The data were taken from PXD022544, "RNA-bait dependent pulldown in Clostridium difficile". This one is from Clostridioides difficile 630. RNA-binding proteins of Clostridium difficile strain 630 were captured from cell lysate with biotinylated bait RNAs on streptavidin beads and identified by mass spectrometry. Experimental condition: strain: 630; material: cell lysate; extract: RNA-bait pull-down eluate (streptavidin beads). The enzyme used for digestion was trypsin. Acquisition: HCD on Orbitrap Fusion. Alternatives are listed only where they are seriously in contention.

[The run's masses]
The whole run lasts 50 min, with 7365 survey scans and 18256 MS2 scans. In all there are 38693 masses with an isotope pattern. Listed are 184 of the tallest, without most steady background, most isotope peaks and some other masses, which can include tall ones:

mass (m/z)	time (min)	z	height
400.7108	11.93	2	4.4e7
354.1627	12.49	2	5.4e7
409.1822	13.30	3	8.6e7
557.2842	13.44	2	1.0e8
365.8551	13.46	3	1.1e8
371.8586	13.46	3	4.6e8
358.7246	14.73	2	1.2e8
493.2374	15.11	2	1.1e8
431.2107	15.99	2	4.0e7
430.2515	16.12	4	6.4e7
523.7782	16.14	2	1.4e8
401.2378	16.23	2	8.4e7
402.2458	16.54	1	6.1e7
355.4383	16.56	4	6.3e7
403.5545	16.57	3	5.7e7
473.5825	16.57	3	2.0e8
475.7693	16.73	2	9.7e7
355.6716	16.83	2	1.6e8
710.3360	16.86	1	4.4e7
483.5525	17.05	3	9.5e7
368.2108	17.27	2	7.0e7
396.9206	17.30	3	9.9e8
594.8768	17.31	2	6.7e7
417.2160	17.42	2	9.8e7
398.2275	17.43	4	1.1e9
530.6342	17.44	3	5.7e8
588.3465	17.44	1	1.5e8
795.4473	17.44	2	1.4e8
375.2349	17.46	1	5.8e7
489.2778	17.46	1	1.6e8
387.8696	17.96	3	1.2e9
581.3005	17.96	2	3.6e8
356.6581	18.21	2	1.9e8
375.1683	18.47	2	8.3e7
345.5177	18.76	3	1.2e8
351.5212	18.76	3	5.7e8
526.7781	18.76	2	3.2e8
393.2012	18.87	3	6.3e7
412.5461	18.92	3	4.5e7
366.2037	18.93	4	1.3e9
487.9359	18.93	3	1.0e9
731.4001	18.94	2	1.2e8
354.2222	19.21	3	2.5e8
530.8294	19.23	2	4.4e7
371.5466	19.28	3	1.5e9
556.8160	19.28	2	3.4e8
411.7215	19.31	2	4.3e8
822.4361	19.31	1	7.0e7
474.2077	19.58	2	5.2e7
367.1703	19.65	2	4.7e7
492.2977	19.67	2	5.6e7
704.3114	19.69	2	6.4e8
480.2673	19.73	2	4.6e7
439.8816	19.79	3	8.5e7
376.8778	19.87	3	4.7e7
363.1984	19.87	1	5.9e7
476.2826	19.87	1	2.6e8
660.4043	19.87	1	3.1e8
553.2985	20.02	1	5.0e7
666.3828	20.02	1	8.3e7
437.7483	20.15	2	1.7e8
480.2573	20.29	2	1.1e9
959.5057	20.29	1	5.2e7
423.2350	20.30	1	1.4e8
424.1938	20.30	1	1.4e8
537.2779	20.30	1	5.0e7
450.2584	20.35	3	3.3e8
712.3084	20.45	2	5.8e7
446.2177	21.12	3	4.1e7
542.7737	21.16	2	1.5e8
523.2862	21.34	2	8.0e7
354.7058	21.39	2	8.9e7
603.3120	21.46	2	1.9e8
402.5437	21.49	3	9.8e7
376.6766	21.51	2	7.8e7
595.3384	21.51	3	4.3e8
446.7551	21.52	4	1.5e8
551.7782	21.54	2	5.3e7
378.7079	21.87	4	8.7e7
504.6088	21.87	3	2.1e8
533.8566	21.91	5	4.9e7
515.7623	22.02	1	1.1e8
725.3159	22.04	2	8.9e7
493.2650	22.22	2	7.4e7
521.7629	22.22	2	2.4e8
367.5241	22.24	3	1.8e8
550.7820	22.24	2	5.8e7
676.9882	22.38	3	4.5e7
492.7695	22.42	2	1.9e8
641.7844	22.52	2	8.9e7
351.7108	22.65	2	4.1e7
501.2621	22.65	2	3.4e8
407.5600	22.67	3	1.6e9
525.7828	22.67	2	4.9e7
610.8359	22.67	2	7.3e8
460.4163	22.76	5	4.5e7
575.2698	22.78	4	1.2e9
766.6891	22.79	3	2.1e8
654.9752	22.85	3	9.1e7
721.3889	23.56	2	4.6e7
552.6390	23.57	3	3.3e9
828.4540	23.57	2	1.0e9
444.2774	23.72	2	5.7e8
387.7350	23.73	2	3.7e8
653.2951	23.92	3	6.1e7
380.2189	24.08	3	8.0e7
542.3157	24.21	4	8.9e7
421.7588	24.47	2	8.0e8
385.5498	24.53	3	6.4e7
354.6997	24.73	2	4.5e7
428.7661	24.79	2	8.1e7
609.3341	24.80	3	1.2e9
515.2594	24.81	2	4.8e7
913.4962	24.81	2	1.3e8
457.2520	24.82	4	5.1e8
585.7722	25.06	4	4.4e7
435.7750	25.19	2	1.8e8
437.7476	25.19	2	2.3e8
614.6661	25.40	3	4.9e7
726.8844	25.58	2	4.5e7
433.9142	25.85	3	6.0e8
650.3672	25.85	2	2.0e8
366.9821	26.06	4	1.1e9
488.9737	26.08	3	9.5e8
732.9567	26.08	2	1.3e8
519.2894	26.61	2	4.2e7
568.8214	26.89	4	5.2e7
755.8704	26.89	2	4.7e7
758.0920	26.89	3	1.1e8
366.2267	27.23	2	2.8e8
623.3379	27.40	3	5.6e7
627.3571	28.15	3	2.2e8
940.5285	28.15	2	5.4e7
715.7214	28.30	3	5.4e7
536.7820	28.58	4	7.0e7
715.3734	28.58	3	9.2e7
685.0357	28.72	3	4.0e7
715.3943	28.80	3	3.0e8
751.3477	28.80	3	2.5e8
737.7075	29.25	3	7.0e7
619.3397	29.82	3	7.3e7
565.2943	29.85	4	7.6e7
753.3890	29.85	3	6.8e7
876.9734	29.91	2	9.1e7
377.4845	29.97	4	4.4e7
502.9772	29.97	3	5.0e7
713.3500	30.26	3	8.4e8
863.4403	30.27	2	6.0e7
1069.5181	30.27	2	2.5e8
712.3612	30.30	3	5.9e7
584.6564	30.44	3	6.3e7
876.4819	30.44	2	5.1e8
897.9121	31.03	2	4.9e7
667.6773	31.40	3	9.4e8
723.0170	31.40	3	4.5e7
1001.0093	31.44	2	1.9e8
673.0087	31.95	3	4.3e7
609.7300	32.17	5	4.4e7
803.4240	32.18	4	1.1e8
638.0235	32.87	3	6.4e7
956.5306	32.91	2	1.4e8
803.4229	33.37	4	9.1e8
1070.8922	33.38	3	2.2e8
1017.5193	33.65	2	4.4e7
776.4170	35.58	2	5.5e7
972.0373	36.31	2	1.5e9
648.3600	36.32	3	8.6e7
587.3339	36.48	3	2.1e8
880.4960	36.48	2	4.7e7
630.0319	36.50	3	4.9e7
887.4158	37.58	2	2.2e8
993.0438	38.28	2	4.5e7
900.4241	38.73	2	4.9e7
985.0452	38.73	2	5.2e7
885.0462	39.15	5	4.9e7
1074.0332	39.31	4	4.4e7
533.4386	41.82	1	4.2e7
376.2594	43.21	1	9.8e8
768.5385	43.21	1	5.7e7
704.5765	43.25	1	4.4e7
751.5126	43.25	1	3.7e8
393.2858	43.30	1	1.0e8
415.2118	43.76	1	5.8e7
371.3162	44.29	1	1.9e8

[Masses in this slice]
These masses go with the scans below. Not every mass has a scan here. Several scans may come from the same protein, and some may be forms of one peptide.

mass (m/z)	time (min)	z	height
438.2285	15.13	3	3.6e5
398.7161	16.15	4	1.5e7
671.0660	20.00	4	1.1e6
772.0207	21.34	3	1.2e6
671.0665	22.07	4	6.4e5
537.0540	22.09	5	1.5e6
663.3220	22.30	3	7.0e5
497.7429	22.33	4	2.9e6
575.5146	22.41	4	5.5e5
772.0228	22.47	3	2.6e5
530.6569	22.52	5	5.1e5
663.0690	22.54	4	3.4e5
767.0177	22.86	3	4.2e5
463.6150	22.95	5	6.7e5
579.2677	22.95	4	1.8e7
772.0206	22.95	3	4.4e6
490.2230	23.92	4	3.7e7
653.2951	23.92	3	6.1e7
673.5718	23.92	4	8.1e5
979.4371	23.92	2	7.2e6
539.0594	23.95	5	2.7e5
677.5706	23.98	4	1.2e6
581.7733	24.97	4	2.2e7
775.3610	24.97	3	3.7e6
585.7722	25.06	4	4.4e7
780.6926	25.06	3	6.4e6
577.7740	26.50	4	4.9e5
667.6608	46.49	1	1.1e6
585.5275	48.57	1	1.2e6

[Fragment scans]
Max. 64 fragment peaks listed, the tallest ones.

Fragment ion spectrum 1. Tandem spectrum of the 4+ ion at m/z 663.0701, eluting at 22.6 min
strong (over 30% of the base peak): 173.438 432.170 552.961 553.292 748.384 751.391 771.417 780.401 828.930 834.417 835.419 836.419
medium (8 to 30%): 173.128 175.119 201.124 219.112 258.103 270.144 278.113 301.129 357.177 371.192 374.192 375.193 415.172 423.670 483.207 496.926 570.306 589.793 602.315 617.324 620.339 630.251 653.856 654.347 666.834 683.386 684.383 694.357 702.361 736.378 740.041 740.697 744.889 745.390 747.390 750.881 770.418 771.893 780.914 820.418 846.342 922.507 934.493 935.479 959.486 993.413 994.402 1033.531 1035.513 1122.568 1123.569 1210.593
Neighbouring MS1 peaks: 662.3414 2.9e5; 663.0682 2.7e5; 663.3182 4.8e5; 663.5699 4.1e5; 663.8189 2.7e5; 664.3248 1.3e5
Peaks accounted for: 175.119 y1; 357.177 int VGEA; 415.172 int HYN; 423.670 b6(2+); 432.170 b3; 496.926 y14(3+); 552.961 y16(3+); 553.292 y16(3+)+i; 570.306 y11(2+); 654.347 y13-H2O(2+); 694.357 y19(3+); 736.378 y14-NH3(2+); 740.041 y20(3+); 744.889 y14(2+); 771.893 y15-NH3(2+); 780.401 y15(2+); 820.418 y16-NH3(2+); 828.930 y16(2+); 846.342 b6; 959.486 y18(2+); 993.413 b7; 1122.568 y11-NH3; 1123.569 y11-NH3+i
Proposed sequence: YMHHYNFPAYSVGEARPSRGPGR
Confidence in the match: 90%

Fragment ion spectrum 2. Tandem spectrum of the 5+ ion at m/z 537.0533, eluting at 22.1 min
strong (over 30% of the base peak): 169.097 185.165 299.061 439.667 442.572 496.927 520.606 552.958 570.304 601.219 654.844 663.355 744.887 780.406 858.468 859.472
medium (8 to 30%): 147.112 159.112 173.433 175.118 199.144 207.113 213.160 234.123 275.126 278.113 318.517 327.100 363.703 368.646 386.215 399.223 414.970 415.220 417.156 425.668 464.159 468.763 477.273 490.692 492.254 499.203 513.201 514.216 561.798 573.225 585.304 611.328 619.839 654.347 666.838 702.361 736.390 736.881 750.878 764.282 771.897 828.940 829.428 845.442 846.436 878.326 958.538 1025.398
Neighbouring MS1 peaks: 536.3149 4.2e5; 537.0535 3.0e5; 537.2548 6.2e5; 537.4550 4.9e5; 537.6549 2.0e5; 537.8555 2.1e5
Relative to scan 1, the neutral mass is about 31.98 Da heavier. Recurring here: scan 1's y1, y11(2+), y14(2+), y14(3+), y15(2+) and y16(3+). Moved by the same mass, divided by the ion's charge: scan 1's b3 to 464.159, b6 to 878.326, b6(2+) to 439.667, b7 to 1025.398.
Peaks accounted for: 169.097 int PA; 175.118 y1; 275.126 int HH; 278.113 int YN; 318.517 y9(3+); 327.100 b2; 363.703 y7(2+); 386.215 y4; 439.667 b6(2+); 442.572 y13(3+); 464.159 b3; 468.763 y9-NH3(2+); 477.273 y9(2+); 496.927 y14(3+); 513.201 b7(2+); 520.606 y15(3+); 552.958 y16(3+); 561.798 y11-NH3(2+); 570.304 y11(2+); 573.225 a4; 601.219 b4; 619.839 y12(2+); 654.347 y13-H2O(2+); 654.844 y13-NH3(2+); 663.355 y13(2+); 744.887 y14(2+); 764.282 b5; 771.897 y15-NH3(2+); 780.406 y15(2+); 878.326 b6; 1025.398 b7
Proposed sequence: YM(diox)HHYNFPAYSVGEARPSRGPGR
Confidence in the match: 85%

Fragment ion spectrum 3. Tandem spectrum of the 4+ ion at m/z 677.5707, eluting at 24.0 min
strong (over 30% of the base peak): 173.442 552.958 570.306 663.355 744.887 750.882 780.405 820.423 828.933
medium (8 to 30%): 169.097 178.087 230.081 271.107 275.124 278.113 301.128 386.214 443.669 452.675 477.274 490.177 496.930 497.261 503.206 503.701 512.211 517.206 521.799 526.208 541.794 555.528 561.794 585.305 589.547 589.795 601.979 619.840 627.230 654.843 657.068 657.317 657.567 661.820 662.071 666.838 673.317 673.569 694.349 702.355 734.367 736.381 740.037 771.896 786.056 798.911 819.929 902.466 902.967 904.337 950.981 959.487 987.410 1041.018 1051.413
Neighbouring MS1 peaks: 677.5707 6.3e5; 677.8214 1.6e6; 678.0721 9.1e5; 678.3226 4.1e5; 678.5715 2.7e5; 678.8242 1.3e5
Against scan 1, this peptide measures about 58.00 Da heavier. Recurring here: that scan's y14(2+), y14(3+), y15(2+), y16(2+), y16(3+), y18(2+), y19(3+) and y20(3+). Moved by the same mass, divided by the ion's charge: that scan's b3 to 490.177, b6 to 904.337, b6(2+) to 452.675, b7 to 1051.413.
Peaks accounted for: 169.097 int PA; 178.087 a1; 275.124 int HH; 278.113 int YN; 301.128 int HY; 386.214 y4; 443.669 b6-H2O(2+); 452.675 b6(2+); 477.274 y9(2+); 490.177 b3; 496.930 y14(3+); 497.261 y14(3+)+i; 517.206 b7-H2O(2+); 526.208 b7(2+); 541.794 y10(2+); 552.958 y16(3+); 561.794 y11-NH3(2+); 570.306 y11(2+); 589.547 y21(4+); 589.795 y21(4+)+i; 601.979 y17(3+); 619.840 y12(2+); 627.230 b4; 654.843 y13-NH3(2+); 663.355 y13(2+); 673.317 p-NH3(4+); 673.569 p-NH3(4+)+i; 694.349 y19(3+); 736.381 y14-NH3(2+); 740.037 y20(3+); 744.887 y14(2+); 771.896 y15-NH3(2+); 780.405 y15(2+); 819.929 y16-H2O(2+); 820.423 y16-NH3(2+); 828.933 y16(2+); 902.466 y17(2+); 902.967 y17(2+)+i; 904.337 b6; 950.981 y18-NH3(2+); 959.487 y18(2+); 987.410 b7-CH4SO; 1041.018 y19(2+); 1051.413 b7
Proposed sequence: (ac)-YM(ox)HHYNFPAYSVGEARPSRGPGR
Confidence in the match: 75%
Could also be: (ac)-YMH(ox)HYNFPAYSVGEARPSRGPGR (10%)

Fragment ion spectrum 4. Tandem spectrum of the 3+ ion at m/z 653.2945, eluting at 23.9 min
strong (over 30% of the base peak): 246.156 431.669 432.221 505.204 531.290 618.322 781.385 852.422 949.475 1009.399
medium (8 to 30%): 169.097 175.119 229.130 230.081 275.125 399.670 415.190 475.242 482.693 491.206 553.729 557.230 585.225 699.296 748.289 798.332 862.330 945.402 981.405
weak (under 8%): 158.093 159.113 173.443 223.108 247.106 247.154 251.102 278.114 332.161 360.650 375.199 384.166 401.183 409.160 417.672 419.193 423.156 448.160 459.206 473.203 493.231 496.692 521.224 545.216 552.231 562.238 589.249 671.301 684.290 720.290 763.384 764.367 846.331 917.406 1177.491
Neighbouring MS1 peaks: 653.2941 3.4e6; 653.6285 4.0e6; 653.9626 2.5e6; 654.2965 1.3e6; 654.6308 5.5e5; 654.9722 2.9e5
Peaks accounted for: 158.093 y1-NH3; 169.097 int PA; 175.119 y1; 223.108 int YS-CO; 229.130 y2-NH3; 246.156 y2; 247.106 b2-CH4SO; 251.102 int YS; 275.125 int HH; 278.114 int YN; 332.161 int PAY; 375.199 y3; 384.166 b3-CH4SO; 415.190 y4-NH3; 419.193 int PAYS; 423.156 b6-NH3(2+); 431.669 b6(2+); 432.221 y4; 475.242 y9(2+); 496.692 b7-NH3(2+); 505.204 b7(2+); 521.224 b4-CH4SO; 531.290 y5; 545.216 b8-NH3(2+); 552.231 int HHYN; 553.729 b8(2+); 557.230 a4; 562.238 int HYNF; 585.225 b4; 589.249 b9(2+); 618.322 y6; 684.290 b5-CH4SO; 720.290 a5; 748.289 b5; 781.385 y7; 798.332 b6-CH4SO; 852.422 y8; 862.330 b6; 945.402 b7-CH4SO; 949.475 y9; 981.405 a7; 1009.399 b7; 1177.491 b9
Proposed sequence: YM(ox)HHYNFPAYSVGEAR
Confidence in the match: 85%
Could also be: YMH(ox)HYNFPAYSVGEAR (10%)

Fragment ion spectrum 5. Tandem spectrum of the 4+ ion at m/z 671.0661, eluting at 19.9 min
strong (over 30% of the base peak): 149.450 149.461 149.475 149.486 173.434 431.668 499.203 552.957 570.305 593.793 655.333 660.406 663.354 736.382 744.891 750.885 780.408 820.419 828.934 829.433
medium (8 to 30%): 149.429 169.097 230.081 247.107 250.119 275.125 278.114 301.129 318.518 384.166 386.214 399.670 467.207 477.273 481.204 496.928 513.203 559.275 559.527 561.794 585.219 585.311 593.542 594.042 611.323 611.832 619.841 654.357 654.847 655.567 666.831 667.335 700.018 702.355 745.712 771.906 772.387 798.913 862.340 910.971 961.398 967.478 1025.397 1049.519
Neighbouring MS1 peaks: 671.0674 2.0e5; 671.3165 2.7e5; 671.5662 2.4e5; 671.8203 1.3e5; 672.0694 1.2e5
Peaks accounted for: none
Proposed sequence: unidentified

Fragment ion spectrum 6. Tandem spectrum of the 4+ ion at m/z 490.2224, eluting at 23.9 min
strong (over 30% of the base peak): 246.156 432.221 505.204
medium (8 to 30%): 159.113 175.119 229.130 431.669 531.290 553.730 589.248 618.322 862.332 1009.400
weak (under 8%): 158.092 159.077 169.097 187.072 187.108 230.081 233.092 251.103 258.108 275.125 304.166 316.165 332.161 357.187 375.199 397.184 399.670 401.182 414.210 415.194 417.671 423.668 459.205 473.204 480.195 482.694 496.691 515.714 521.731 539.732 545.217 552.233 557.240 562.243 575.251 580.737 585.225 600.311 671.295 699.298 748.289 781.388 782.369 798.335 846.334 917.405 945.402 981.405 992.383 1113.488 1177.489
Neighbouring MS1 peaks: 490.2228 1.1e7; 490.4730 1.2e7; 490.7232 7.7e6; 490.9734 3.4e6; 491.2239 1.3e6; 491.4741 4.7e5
The same neutral mass as scan 4, at another charge and at about the same time. Shared peaks include that scan's b9(2+), y1, y2, y3, y4, y5, y6 and y7.
Peaks accounted for: 158.092 y1-NH3; 159.077 int GE-CO; 159.113 int SV-CO; 169.097 int PA; 175.119 y1; 187.072 int GE; 187.108 int SV; 229.130 y2-NH3; 233.092 int YS-H2O; 246.156 y2; 251.103 int YS; 258.108 int GEA; 275.125 int HH; 316.165 int FPA; 332.161 int PAY; 357.187 y3-H2O; 375.199 y3; 414.210 y4-H2O; 415.194 y4-NH3; 431.669 b6(2+); 432.221 y4; 496.691 b7-NH3(2+); 505.204 b7(2+); 531.290 y5; 545.217 b8-NH3(2+); 552.233 int HHYN; 553.730 b8(2+); 562.243 int HYNF; 580.737 b9-NH3(2+); 585.225 b4; 589.248 b9(2+); 600.311 y6-H2O; 618.322 y6; 748.289 b5; 781.388 y7; 798.335 b6-CH4SO; 862.332 b6; 945.402 b7-CH4SO; 981.405 a7; 1009.400 b7; 1113.488 b9-CH4SO; 1177.489 b9
Proposed sequence: YM(ox)HHYNFPAYSVGEAR
Confidence in the match: 80%
Could also be: YMHH(ox)YNFPAYSVGEAR (10%); YMH(ox)HYNFPAYSVGEAR (10%)

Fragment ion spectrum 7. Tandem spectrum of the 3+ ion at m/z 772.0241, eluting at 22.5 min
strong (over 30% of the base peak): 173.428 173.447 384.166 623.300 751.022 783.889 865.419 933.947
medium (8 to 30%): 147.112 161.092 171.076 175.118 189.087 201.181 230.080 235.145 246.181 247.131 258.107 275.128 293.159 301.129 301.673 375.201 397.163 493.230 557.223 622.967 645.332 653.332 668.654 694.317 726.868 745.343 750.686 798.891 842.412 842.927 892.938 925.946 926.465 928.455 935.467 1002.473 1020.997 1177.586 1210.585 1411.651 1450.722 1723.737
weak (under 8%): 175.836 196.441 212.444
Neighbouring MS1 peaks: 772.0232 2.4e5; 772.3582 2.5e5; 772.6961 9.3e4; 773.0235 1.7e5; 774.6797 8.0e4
Peaks accounted for: 175.118 y1; 258.107 int GEA; 293.159 y5-NH3(2+); 301.673 y5(2+); 375.201 y3; 384.166 b3-CH4SO; 622.967 y16(3+); 623.300 y16(3+)+i; 653.332 y12(2+); 668.654 y17(3+); 726.868 y13(2+); 750.686 p-CH4SO(3+); 751.022 p-CH4SO(3+)+i; 783.889 y14(2+); 865.419 y15(2+); 933.947 y16(2+); 1002.473 y17(2+)
Proposed sequence: YM(ox)HHYNFPAYSVGEARP(ox)SR
Confidence in the match: 70%

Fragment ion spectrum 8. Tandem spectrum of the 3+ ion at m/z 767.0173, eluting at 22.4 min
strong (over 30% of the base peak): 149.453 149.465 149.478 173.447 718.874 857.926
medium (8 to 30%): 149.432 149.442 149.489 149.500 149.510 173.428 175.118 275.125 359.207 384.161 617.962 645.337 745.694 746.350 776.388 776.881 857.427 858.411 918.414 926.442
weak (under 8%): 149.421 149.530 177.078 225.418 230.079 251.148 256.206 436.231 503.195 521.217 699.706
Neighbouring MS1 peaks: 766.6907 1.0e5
Peaks accounted for: 175.118 y1; 359.207 y3; 645.337 y12(2+); 718.874 y13(2+); 745.694 p-CH4SO(3+); 776.388 y14(2+); 857.926 y15(2+); 926.442 y16(2+)
Proposed sequence: YM(ox)HHYN(deam)FPAYSVGEARPSR
Confidence in the match: 80%
Could also be: YMH(ox)HYN(deam)FPAYSVGEARPSR (10%)

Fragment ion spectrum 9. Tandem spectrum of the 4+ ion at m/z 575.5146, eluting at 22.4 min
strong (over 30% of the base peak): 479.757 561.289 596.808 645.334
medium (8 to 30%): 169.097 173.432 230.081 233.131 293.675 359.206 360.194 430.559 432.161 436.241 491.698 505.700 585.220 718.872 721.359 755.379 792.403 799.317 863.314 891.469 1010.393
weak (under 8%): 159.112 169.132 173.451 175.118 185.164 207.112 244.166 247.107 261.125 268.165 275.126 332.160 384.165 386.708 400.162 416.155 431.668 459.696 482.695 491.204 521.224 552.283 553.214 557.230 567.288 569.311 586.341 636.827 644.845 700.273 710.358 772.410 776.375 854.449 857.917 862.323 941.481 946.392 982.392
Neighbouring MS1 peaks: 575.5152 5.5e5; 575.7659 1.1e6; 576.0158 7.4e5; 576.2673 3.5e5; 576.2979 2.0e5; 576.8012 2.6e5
Peaks accounted for: 169.097 int PA; 175.118 y1; 247.107 b2-CH4SO; 275.126 int HH; 293.675 y5(2+); 332.160 int PAY; 359.206 y3; 384.165 b3-CH4SO; 386.708 y7(2+); 416.155 int HYN(deam); 430.559 y12(3+); 432.161 b6(2+); 436.241 y8(2+); 479.757 y9(2+); 505.700 b7(2+); 521.224 b4-CH4SO; 552.283 y10-H2O(2+); 553.214 int HHYN(deam); 557.230 a4; 561.289 y10(2+); 569.311 y5-NH3; 585.220 b4; 586.341 y5; 596.808 y11(2+); 636.827 y12-NH3(2+); 645.334 y12(2+); 710.358 y13-NH3(2+); 718.872 y13(2+); 755.379 y7-NH3; 772.410 y7; 776.375 y14(2+); 799.317 b6-CH4SO; 854.449 y8-NH3; 857.917 y15(2+); 863.314 b6; 941.481 y9-NH3; 946.392 b7-CH4SO; 982.392 a7; 1010.393 b7
Proposed sequence: YM(ox)HHYN(deam)FPAYSVGEARPSR
Confidence in the match: 75%
Could also be: YMH(ox)HYN(deam)FPAYSVGEARPSR (10%); YMHH(ox)YN(deam)FPAYSVGEARPSR (10%)

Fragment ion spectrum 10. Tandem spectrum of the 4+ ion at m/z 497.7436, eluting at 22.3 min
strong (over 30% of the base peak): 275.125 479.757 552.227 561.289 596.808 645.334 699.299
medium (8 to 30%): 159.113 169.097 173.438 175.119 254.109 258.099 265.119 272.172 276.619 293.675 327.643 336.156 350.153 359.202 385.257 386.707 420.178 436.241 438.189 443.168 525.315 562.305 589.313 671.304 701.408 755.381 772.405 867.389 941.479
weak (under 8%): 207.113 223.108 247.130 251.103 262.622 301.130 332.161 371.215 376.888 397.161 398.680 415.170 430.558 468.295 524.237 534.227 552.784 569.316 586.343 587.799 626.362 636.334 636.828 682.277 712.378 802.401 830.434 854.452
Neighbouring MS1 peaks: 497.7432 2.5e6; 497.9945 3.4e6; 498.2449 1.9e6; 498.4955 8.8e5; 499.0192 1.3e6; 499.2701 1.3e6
Peaks accounted for: 169.097 int PA; 175.119 y1; 223.108 int YS-CO; 247.130 a2; 251.103 int YS; 275.125 b2; 276.619 b4(2+); 293.675 y5(2+); 301.130 int HY; 332.161 int PAY; 350.153 b5(2+); 359.202 y3; 386.707 y7(2+); 398.680 b6(2+); 415.170 int HYN; 420.178 b3-H2O; 430.558 y12(3+); 436.241 y8(2+); 438.189 b3; 479.757 y9(2+); 524.237 a4; 552.227 b4; 561.289 y10(2+); 569.316 y5-NH3; 586.343 y5; 587.799 y11-H2O(2+); 596.808 y11(2+); 636.334 y12-H2O(2+); 645.334 y12(2+); 671.304 a5; 682.277 b5-NH3; 699.299 b5; 755.381 y7-NH3; 772.405 y7; 854.452 y8-NH3; 867.389 b7; 941.479 y9-NH3
Proposed sequence: HHYNFPAYSVGEARPSR
Confidence in the match: 99%

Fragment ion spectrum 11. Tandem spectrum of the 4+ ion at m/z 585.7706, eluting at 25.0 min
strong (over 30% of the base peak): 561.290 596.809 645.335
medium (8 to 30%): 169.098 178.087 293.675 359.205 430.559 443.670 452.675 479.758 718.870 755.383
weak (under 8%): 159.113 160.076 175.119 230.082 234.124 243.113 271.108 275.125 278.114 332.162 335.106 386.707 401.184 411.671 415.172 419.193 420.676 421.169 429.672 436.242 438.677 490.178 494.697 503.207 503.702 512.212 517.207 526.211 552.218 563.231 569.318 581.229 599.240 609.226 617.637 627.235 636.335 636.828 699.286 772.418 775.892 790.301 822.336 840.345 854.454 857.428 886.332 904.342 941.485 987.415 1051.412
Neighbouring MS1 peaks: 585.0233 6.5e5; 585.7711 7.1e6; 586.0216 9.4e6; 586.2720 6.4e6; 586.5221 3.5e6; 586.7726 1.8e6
Relative to scan 10, the neutral mass is about 352.11 Da heavier. Shared peaks include scan 10's y5(2+), y7(2+), y8(2+), y9(2+), y10(2+), y11(2+), y12(2+) and y12(3+). Shifted by that mass, divided by the ion's charge: that scan's b2 to 627.235 (b4 here), b3 to 790.301 (b5 here), b4 to 904.342 (b6 here), b4(2+) to 452.675 (b6(2+) here), b5 to 1051.412 (b7 here).
Peaks accounted for: 169.098 int PA; 175.119 y1; 178.087 a1; 275.125 int HH; 278.114 int YN; 293.675 y5(2+); 332.162 int PAY; 335.106 b2-H2O; 359.205 y3; 386.707 y7(2+); 415.172 int HYN; 419.193 int PAYS; 430.559 y12(3+); 436.242 y8(2+); 443.670 b6-H2O(2+); 452.675 b6(2+); 479.758 y9(2+); 490.178 b3; 517.207 b7-H2O(2+); 526.211 b7(2+); 561.290 y10(2+); 569.318 y5-NH3; 596.809 y11(2+); 599.240 a4; 609.226 b4-H2O; 617.637 y16(3+); 627.235 b4; 636.335 y12-H2O(2+); 636.828 y12-NH3(2+); 645.335 y12(2+); 718.870 y13(2+); 755.383 y7-NH3; 775.892 y14(2+); 790.301 b5; 840.345 b6-CH4SO; 854.454 y8-NH3; 857.428 y15(2+); 886.332 b6-H2O; 904.342 b6; 941.485 y9-NH3; 987.415 b7-CH4SO; 1051.412 b7
Proposed sequence: (ac)-YM(ox)HHYNFPAYSVGEARPSR
Confidence in the match: 80%
Could also be: (ac)-YMH(ox)HYNFPAYSVGEARPSR (5%)

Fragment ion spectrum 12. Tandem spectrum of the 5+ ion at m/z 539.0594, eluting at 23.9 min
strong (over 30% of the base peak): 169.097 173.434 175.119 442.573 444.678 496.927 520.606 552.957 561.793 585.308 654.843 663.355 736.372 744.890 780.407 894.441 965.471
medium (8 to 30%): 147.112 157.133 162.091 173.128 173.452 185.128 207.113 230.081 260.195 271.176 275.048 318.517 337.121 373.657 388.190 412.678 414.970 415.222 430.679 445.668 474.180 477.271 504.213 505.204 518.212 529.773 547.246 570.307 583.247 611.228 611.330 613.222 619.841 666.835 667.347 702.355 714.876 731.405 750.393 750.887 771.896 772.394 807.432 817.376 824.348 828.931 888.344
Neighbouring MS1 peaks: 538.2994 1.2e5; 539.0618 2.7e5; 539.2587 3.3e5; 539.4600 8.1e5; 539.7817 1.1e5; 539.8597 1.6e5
Against scan 1, the neutral mass is about 42.01 Da heavier. The peaks in common include scan 1's y1, y11(2+), y14(2+), y14(3+), y15(2+), y16(2+) and y16(3+). Moved by the same mass, divided by the ion's charge: scan 1's b3 to 474.180, b6 to 888.344, b6(2+) to 444.678.
Peaks accounted for: 162.091 a1; 169.097 int PA; 175.119 y1; 318.517 y9(3+); 337.121 b2; 442.573 y13(3+); 444.678 b6(2+); 474.180 b3; 477.271 y9(2+); 496.927 y14(3+); 518.212 b7(2+); 520.606 y15(3+); 552.957 y16(3+); 561.793 y11-NH3(2+); 570.307 y11(2+); 611.330 y6-H2O; 619.841 y12(2+); 654.843 y13-NH3(2+); 663.355 y13(2+); 736.372 y14-NH3(2+); 744.890 y14(2+); 771.896 y15-NH3(2+); 772.394 y15-NH3(2+)+i; 780.407 y15(2+); 824.348 b6-CH4SO; 828.931 y16(2+); 888.344 b6
Proposed sequence: (+26)-YM(ox)HHYNFPAYSVGEARPSRGPGR
Confidence in the match: 85%

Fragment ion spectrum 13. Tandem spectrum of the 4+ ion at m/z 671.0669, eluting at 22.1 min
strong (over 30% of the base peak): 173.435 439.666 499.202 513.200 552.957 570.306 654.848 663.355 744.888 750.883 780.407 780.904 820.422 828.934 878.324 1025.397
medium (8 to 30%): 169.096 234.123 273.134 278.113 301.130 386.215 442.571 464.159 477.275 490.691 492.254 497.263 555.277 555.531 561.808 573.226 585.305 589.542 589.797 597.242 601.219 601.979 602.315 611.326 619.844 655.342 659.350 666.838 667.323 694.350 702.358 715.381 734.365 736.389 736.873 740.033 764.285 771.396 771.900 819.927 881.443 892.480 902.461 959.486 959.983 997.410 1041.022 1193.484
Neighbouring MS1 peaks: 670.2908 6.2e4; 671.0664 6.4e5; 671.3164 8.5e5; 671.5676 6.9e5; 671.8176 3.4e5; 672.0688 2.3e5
Same neutral mass as scan 2, in a different charge state and at about the same time. Shared peaks include scan 2's y9(2+), y11(2+), y12(2+), y13(2+), y13(3+), y14(2+), y15(2+) and y16(3+).
Peaks accounted for: 169.096 int PA; 273.134 int HY-CO; 278.113 int YN; 301.130 int HY; 386.215 y4; 439.666 b6(2+); 442.571 y13(3+); 464.159 b3; 477.275 y9(2+); 513.200 b7(2+); 552.957 y16(3+); 555.277 y20(4+); 555.531 y20(4+)+i; 570.306 y11(2+); 573.226 a4; 589.542 y21(4+); 589.797 y21(4+)+i; 597.242 b9(2+); 601.219 b4; 601.979 y17(3+); 602.315 y17(3+)+i; 619.844 y12(2+); 654.848 y13-NH3(2+); 663.355 y13(2+); 694.350 y19(3+); 740.033 y20(3+); 744.888 y14(2+); 764.285 b5; 771.396 y15-H2O(2+); 771.900 y15-NH3(2+); 780.407 y15(2+); 780.904 y15(2+)+i; 819.927 y16-H2O(2+); 820.422 y16-NH3(2+); 828.934 y16(2+); 878.324 b6; 902.461 y17(2+); 959.486 y18(2+); 959.983 y18(2+)+i; 1025.397 b7; 1041.022 y19(2+); 1193.484 b9
Proposed sequence: YM(diox)HHYNFPAYSVGEARPSRGPGR
Confidence in the match: 85%

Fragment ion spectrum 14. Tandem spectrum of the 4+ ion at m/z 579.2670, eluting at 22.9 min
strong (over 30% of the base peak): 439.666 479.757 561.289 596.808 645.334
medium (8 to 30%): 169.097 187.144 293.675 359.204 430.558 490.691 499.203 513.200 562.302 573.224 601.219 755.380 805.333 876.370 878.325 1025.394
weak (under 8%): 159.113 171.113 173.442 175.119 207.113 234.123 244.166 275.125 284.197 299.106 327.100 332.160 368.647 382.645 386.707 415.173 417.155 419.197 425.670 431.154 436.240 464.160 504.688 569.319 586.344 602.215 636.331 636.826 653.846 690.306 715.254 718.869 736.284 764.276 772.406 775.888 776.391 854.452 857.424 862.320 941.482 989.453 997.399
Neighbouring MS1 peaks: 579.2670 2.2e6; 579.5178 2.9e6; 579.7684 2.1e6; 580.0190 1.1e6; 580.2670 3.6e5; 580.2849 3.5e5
Compared with scan 2, the neutral mass is about 367.19 Da lighter. Shared peaks include that scan's b3, b4, b5, b6, b6(2+), b7, b7(2+) and y1. Shifted by that mass, divided by the ion's charge: that scan's y9(2+) to 293.675 (y5(2+) here), y11(2+) to 386.707 (y7(2+) here), y12(2+) to 436.240 (y8(2+) here), y13(2+) to 479.757 (y9(2+) here), y14(2+) to 561.289 (y10(2+) here).
Peaks accounted for: 169.097 int PA; 175.119 y1; 275.125 int HH; 293.675 y5(2+); 299.106 a2; 327.100 b2; 332.160 int PAY; 359.204 y3; 382.645 b5(2+); 386.707 y7(2+); 415.173 int HYN; 430.558 y12(3+); 431.154 b6-NH3(2+); 436.240 y8(2+); 439.666 b6(2+); 464.160 b3; 479.757 y9(2+); 504.688 b7-NH3(2+); 513.200 b7(2+); 561.289 y10(2+); 569.319 y5-NH3; 573.224 a4; 586.344 y5; 596.808 y11(2+); 601.219 b4; 636.331 y12-H2O(2+); 636.826 y12-NH3(2+); 645.334 y12(2+); 718.869 y13(2+); 736.284 a5; 755.380 y7-NH3; 764.276 b5; 772.406 y7; 775.888 y14(2+); 776.391 y14(2+)+i; 854.452 y8-NH3; 857.424 y15(2+); 878.325 b6; 941.482 y9-NH3; 997.399 a7; 1025.394 b7
Proposed sequence: YM(diox)HHYNFPAYSVGEARPSR
Confidence in the match: 90%

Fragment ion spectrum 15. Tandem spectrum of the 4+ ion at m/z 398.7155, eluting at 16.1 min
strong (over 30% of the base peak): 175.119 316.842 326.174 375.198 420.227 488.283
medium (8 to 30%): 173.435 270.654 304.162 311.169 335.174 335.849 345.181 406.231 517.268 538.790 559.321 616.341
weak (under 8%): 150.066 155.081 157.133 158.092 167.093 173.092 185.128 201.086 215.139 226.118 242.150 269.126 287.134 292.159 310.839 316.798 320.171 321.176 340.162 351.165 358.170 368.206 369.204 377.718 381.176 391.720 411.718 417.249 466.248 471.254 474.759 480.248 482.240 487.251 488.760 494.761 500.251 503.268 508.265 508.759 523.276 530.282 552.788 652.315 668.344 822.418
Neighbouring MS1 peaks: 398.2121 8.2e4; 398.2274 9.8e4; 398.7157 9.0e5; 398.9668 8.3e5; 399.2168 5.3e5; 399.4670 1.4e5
Peaks accounted for: none
Proposed sequence: no peptide assigned

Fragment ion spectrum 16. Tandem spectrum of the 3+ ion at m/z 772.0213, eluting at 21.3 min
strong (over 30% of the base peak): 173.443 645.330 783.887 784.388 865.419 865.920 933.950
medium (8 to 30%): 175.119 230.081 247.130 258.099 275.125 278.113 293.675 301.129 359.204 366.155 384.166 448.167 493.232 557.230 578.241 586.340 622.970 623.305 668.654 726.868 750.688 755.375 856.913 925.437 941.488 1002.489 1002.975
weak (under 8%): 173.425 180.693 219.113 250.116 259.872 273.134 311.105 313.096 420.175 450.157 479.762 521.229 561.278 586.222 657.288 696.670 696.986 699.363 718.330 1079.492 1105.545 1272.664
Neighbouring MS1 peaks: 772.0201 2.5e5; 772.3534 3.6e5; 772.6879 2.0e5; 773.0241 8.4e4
Peaks accounted for: 175.119 y1; 293.675 y5(2+); 311.105 b2; 359.204 y3; 384.166 b3-CH4SO; 420.175 a3; 448.167 b3; 479.762 y9(2+); 521.229 b4-CH4SO; 586.340 y5; 622.970 y16(3+); 623.305 y16(3+)+i; 668.654 y17(3+); 726.868 y13(2+); 750.688 p-CH4SO(3+); 755.375 y7-NH3; 783.887 y14(2+); 784.388 y14(2+)+i; 856.913 y15-NH3(2+); 865.419 y15(2+); 865.920 y15(2+)+i; 925.437 y16-NH3(2+); 933.950 y16(2+); 941.488 y9-NH3; 1002.489 y17(2+)
Proposed sequence: YM(ox)HHYNFP(ox)AYSVGEARPSR
Confidence in the match: 40%

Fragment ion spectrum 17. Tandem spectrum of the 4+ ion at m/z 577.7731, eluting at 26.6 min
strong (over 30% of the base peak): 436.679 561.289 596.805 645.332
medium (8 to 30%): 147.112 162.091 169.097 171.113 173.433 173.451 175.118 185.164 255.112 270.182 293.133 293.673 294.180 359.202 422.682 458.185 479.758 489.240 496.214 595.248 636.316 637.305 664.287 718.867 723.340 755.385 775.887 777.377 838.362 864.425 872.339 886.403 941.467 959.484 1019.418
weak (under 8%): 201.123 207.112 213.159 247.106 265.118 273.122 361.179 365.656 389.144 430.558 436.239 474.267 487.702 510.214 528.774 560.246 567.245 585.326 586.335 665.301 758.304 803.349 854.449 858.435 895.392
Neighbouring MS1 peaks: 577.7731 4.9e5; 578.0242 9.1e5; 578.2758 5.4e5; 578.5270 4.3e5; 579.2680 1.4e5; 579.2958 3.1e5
Relative to scan 14, this peptide measures about 5.98 Da lighter. Recurring here: that scan's y8(2+), y9(2+), y10(2+), y11(2+), y12(2+), y12(3+), y13(2+) and y14(2+). Shifted by that mass, divided by the ion's charge: scan 14's b3 to 458.185, b4 to 595.248, b5 to 758.304, b6 to 872.339, b6(2+) to 436.679.
Peaks accounted for: 162.091 a1; 169.097 int PA; 175.118 y1; 293.133 a2; 293.673 y5(2+); 359.202 y3; 430.558 y12(3+); 436.239 y8(2+); 436.679 b6(2+); 458.185 b3; 479.758 y9(2+); 510.214 b7(2+); 561.289 y10(2+); 567.245 a4; 586.335 y5; 595.248 b4; 596.805 y11(2+); 636.316 y12-H2O(2+); 645.332 y12(2+); 718.867 y13(2+); 755.385 y7-NH3; 758.304 b5; 775.887 y14(2+); 854.449 y8-NH3; 872.339 b6; 941.467 y9-NH3; 1019.418 b7
Proposed sequence: (+26)-YMHHYNFPAYSVGEARPSR
Confidence in the match: 90%

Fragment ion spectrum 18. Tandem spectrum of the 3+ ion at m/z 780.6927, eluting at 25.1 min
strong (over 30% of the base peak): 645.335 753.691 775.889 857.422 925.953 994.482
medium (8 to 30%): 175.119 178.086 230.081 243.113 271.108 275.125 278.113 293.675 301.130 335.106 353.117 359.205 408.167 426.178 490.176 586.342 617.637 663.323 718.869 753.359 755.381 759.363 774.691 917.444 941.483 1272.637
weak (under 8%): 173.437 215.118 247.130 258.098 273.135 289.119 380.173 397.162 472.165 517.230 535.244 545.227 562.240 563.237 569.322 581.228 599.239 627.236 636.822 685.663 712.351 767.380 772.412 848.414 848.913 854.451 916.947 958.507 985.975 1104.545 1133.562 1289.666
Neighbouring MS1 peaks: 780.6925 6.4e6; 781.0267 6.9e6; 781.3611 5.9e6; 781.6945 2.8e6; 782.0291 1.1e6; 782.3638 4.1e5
Compared with scan 14, this peptide measures about 26.02 Da heavier. Recurring here: that scan's y3, y5, y5(2+), y7, y12(2+), y13(2+), y14(2+) and y15(2+). Shifted by that mass: that scan's b2 to 353.117, b3 to 490.176, b4 to 627.236.
Peaks accounted for: 175.119 y1; 178.086 a1; 247.130 int HH-CO; 273.135 int HY-CO; 275.125 int HH; 278.113 int YN; 289.119 b2-CH4SO; 293.675 y5(2+); 301.130 int HY; 335.106 b2-H2O; 353.117 b2; 359.205 y3; 426.178 b3-CH4SO; 472.165 b3-H2O; 490.176 b3; 562.240 int HYNF; 563.237 b4-CH4SO; 569.322 y5-NH3; 586.342 y5; 599.239 a4; 617.637 y16(3+); 627.236 b4; 636.822 y12-NH3(2+); 645.335 y12(2+); 663.323 y17(3+); 718.869 y13(2+); 755.381 y7-NH3; 759.363 p-CH4SO(3+); 767.380 y14-NH3(2+); 772.412 y7; 774.691 p-H2O(3+); 775.889 y14(2+); 848.414 y15-H2O(2+); 848.913 y15-NH3(2+); 854.451 y8-NH3; 857.422 y15(2+); 916.947 y16-H2O(2+); 917.444 y16-NH3(2+); 925.953 y16(2+); 941.483 y9-NH3; 958.507 y9; 985.975 y17-NH3(2+); 994.482 y17(2+); 1104.545 y10-NH3; 1272.637 y12-NH3; 1289.666 y12
Proposed sequence: (ac)-YM(ox)HHYNFPAYSVGEARPSR
Confidence in the match: 90%

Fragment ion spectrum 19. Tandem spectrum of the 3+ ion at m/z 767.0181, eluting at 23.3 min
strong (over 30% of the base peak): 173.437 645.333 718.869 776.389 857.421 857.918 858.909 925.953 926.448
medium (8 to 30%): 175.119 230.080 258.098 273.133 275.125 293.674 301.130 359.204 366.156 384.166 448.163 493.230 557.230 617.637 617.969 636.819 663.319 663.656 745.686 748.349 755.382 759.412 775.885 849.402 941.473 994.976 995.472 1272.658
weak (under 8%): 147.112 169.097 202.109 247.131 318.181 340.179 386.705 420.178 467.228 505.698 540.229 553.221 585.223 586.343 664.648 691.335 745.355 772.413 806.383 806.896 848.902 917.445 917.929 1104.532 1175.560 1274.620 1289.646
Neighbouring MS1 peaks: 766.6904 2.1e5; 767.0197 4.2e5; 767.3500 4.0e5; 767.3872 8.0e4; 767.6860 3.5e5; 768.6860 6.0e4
Relative to scan 18, the neutral mass is about 41.02 Da lighter. Shared peaks include scan 18's y1, y3, y5, y5(2+), y7, y12, y12(2+) and y13(2+).
Peaks accounted for: 169.097 int PA; 175.119 y1; 247.131 int HH-CO; 273.133 int HY-CO; 275.125 int HH; 293.674 y5(2+); 301.130 int HY; 359.204 y3; 384.166 b3-CH4SO; 386.705 y7(2+); 420.178 a3; 448.163 b3; 505.698 b7(2+); 557.230 a4; 585.223 b4; 586.343 y5; 617.969 y16(3+); 636.819 y12-NH3(2+); 645.333 y12(2+); 663.656 y17(3+); 718.869 y13(2+); 745.686 p-CH4SO(3+); 755.382 y7-NH3; 772.413 y7; 776.389 y14(2+); 848.902 y15-H2O(2+); 849.402 y15-NH3(2+); 857.918 y15(2+); 917.445 y16-H2O(2+); 917.929 y16-NH3(2+); 926.448 y16(2+); 941.473 y9-NH3; 994.976 y17(2+); 995.472 y17(2+)+i; 1104.532 y10-NH3; 1175.560 y11-NH3; 1272.658 y12-NH3; 1289.646 y12
Proposed sequence: YM(ox)HHYN(deam)FPAYSVGEARPSR
Confidence in the match: 95%

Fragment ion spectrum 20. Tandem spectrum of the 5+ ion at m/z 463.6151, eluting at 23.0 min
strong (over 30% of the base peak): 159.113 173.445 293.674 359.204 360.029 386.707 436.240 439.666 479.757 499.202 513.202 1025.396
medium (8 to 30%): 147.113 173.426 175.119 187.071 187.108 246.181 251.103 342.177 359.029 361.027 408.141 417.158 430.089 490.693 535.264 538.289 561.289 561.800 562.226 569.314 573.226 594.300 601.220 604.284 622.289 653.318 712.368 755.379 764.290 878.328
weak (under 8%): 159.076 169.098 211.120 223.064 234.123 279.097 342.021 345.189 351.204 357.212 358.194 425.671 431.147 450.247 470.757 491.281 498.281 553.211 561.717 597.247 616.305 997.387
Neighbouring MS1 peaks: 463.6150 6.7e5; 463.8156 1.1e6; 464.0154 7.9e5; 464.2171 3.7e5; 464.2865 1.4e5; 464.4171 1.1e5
The same neutral mass as scan 14, in a different charge state and at about the same time. The peaks in common include that scan's b7(2+), y1, y3, y5(2+), y7(2+), y8(2+), y9(2+) and y10(2+).
Peaks accounted for: 159.076 int GE-CO; 159.113 int SV-CO; 169.098 int PA; 175.119 y1; 187.071 int GE; 187.108 int SV; 251.103 int YS; 293.674 y5(2+); 342.177 y3-NH3; 358.194 y6(2+); 359.204 y3; 386.707 y7(2+); 436.240 y8(2+); 439.666 b6(2+); 470.757 y9-H2O(2+); 479.757 y9(2+); 498.281 y4-NH3; 513.202 b7(2+); 553.211 b8-NH3(2+); 561.289 y10(2+); 569.314 y5-NH3; 573.226 a4; 597.247 b9(2+); 601.220 b4; 755.379 y7-NH3; 764.290 b5; 878.328 b6; 1025.396 b7
Proposed sequence: YM(diox)HHYNFPAYSVGEARPSR
Confidence in the match: 85%

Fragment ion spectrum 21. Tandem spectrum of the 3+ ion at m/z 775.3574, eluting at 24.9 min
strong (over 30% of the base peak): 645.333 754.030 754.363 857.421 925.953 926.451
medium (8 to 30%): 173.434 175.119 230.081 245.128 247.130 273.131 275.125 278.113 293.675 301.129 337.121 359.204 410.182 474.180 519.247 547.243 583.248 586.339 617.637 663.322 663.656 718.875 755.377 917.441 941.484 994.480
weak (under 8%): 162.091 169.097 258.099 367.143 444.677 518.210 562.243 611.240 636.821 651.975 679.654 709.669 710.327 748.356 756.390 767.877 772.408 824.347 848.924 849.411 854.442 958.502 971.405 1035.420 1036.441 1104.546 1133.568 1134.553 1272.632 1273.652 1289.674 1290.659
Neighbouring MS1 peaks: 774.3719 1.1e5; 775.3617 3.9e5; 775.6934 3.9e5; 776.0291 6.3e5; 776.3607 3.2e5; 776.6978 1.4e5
Relative to scan 18, this peptide measures about 16.01 Da lighter. The peaks in common include scan 18's y12, y12(2+), y13(2+), y15(2+), y16(2+), y16(3+), y17(2+) and y17(3+). Shifted by that mass: scan 18's b3 to 474.180, b4 to 611.240.
Peaks accounted for: 169.097 int PA; 175.119 y1; 245.128 y2-NH3; 247.130 int HH-CO; 275.125 int HH; 278.113 int YN; 293.675 y5(2+); 301.129 int HY; 337.121 b2; 359.204 y3; 444.677 b6(2+); 474.180 b3; 518.210 b7(2+); 562.243 int HYNF; 583.248 a4; 586.339 y5; 611.240 b4; 617.637 y16(3+); 636.821 y12-NH3(2+); 645.333 y12(2+); 663.322 y17(3+); 663.656 y17(3+)+i; 718.875 y13(2+); 755.377 y7-NH3; 772.408 y7; 854.442 y8-NH3; 857.421 y15(2+); 917.441 y16-NH3(2+); 925.953 y16(2+); 926.451 y16(2+)+i; 941.484 y9-NH3; 958.502 y9; 994.480 y17(2+); 1035.420 b7; 1104.546 y10-NH3; 1272.632 y12-NH3; 1289.674 y12
Proposed sequence: (ac)-YMHHYNFPAYSVGEARPSR
Confidence in the match: 85%

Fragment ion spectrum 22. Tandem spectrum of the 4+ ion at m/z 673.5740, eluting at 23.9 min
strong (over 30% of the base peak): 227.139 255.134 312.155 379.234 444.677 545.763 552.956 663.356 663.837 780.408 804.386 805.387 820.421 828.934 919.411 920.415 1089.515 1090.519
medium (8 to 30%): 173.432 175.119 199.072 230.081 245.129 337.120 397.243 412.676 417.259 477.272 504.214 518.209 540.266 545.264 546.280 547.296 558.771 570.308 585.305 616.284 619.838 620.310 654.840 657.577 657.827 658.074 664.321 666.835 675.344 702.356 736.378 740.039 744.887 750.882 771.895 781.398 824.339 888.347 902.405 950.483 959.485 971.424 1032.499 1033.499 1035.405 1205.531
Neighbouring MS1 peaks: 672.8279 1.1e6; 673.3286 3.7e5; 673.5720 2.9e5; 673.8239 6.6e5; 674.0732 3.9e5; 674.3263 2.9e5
Same neutral mass as scan 12, in a different charge state and at about the same time. Recurring here: scan 12's y9(2+), y11(2+), y12(2+), y13(2+), y14(2+), y15(2+), y16(2+) and y16(3+).
Peaks accounted for: 175.119 y1; 337.120 b2; 444.677 b6(2+); 477.272 y9(2+); 518.209 b7(2+); 552.956 y16(3+); 570.308 y11(2+); 619.838 y12(2+); 654.840 y13-NH3(2+); 663.356 y13(2+); 736.378 y14-NH3(2+); 740.039 y20(3+); 744.887 y14(2+); 771.895 y15-NH3(2+); 780.408 y15(2+); 820.421 y16-NH3(2+); 828.934 y16(2+); 888.347 b6; 950.483 y18-H2O(2+); 959.485 y18(2+); 1032.499 y19-NH3(2+); 1035.405 b7
Proposed sequence: (+26)-YM(ox)HHYNFPAYSVGEARPSRGPGR
Confidence in the match: 70%

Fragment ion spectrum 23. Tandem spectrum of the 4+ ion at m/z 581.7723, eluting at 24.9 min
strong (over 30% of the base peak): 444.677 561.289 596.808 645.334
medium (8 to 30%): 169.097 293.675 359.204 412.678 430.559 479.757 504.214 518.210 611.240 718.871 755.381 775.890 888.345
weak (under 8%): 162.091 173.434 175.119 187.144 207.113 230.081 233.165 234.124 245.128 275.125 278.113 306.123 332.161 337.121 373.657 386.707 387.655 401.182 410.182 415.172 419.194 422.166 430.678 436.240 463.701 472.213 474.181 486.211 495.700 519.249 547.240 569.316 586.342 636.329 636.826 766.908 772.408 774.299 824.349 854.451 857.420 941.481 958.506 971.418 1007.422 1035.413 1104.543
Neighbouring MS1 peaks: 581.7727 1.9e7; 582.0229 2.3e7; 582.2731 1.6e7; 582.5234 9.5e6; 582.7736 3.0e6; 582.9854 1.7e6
The same neutral mass as scan 21, at another charge and at about the same time. The peaks in common include that scan's y3, y5, y5(2+), y7, y9, y12(2+), y13(2+) and y15(2+).
Peaks accounted for: 169.097 int PA; 175.119 y1; 245.128 int FP; 275.125 int HH; 278.113 int YN; 293.675 y5(2+); 306.123 b4(2+); 332.161 int PAY; 337.121 b2; 359.204 y3; 386.707 y7(2+); 387.655 b5(2+); 415.172 int HYN; 419.194 int PAYS; 430.559 y12(3+); 436.240 y8(2+); 444.677 b6(2+); 474.181 b3; 479.757 y9(2+); 518.210 b7(2+); 561.289 y10(2+); 569.316 y5-NH3; 586.342 y5; 596.808 y11(2+); 611.240 b4; 636.329 y12-H2O(2+); 636.826 y12-NH3(2+); 645.334 y12(2+); 718.871 y13(2+); 755.381 y7-NH3; 772.408 y7; 774.299 b5; 775.890 y14(2+); 854.451 y8-NH3; 857.420 y15(2+); 888.345 b6; 941.481 y9-NH3; 958.506 y9; 1007.422 a7; 1035.413 b7; 1104.543 y10-NH3
Proposed sequence: (ac)-YMHHYNFPAYSVGEARPSR
Confidence in the match: 90%

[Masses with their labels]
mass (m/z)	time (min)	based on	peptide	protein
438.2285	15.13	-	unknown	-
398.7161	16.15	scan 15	unknown	-
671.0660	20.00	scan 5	unknown	-
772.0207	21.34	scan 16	YM(ox)HHYNFP(ox)AYSVGEARPSR (only a guess)	pnp, if the peptide is right
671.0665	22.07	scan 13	YM(diox)HHYNFPAYSVGEARPSRGPGR	pnp
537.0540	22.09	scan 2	YM(diox)HHYNFPAYSVGEARPSRGPGR	pnp
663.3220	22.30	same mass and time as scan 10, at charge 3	HHYNFPAYSVGEARPSR	pnp
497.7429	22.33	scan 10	HHYNFPAYSVGEARPSR	pnp
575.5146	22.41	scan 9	YM(ox)HHYN(deam)FPAYSVGEARPSR (site uncertain)	pnp
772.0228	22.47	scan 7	YM(ox)HHYNFPAYSVGEARP(ox)SR (uncertain)	pnp, if the peptide is right
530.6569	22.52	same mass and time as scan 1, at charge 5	YMHHYNFPAYSVGEARPSRGPGR	pnp
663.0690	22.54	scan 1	YMHHYNFPAYSVGEARPSRGPGR	pnp
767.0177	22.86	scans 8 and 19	YM(ox)HHYN(deam)FPAYSVGEARPSR	pnp
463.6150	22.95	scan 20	YM(diox)HHYNFPAYSVGEARPSR	pnp
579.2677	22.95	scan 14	YM(diox)HHYNFPAYSVGEARPSR	pnp
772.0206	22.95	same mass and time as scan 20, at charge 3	YM(diox)HHYNFPAYSVGEARPSR	pnp
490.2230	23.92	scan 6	YM(ox)HHYNFPAYSVGEAR (site uncertain)	pnp
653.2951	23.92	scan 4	YM(ox)HHYNFPAYSVGEAR (site uncertain)	pnp
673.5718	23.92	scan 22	(+26)-YM(ox)HHYNFPAYSVGEARPSRGPGR (uncertain)	pnp, if the peptide is right
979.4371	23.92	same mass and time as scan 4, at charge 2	YM(ox)HHYNFPAYSVGEAR (site uncertain)	pnp
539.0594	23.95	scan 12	(+26)-YM(ox)HHYNFPAYSVGEARPSRGPGR	pnp
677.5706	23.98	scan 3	(ac)-YM(ox)HHYNFPAYSVGEARPSRGPGR (site uncertain)	pnp
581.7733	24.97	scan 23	(ac)-YMHHYNFPAYSVGEARPSR	pnp
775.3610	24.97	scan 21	(ac)-YMHHYNFPAYSVGEARPSR	pnp
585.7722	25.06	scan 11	(ac)-YM(ox)HHYNFPAYSVGEARPSR (site uncertain)	pnp
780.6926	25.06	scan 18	(ac)-YM(ox)HHYNFPAYSVGEARPSR	pnp
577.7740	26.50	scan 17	(+26)-YMHHYNFPAYSVGEARPSR	pnp
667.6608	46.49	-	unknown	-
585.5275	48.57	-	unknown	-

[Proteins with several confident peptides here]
- Scans 1, 2, 3, 4, 6, 8, 9, 10, 11, 12, 13, 14, 17, 18, 19, 20, 21 and 23: 4 peptides of Polyribonucleotide nucleotidyltransferase (pnp, Q18BI4). These scans cover residues 378-400 of its 703 residues. Scans 7, 16 and 22 may belong here too.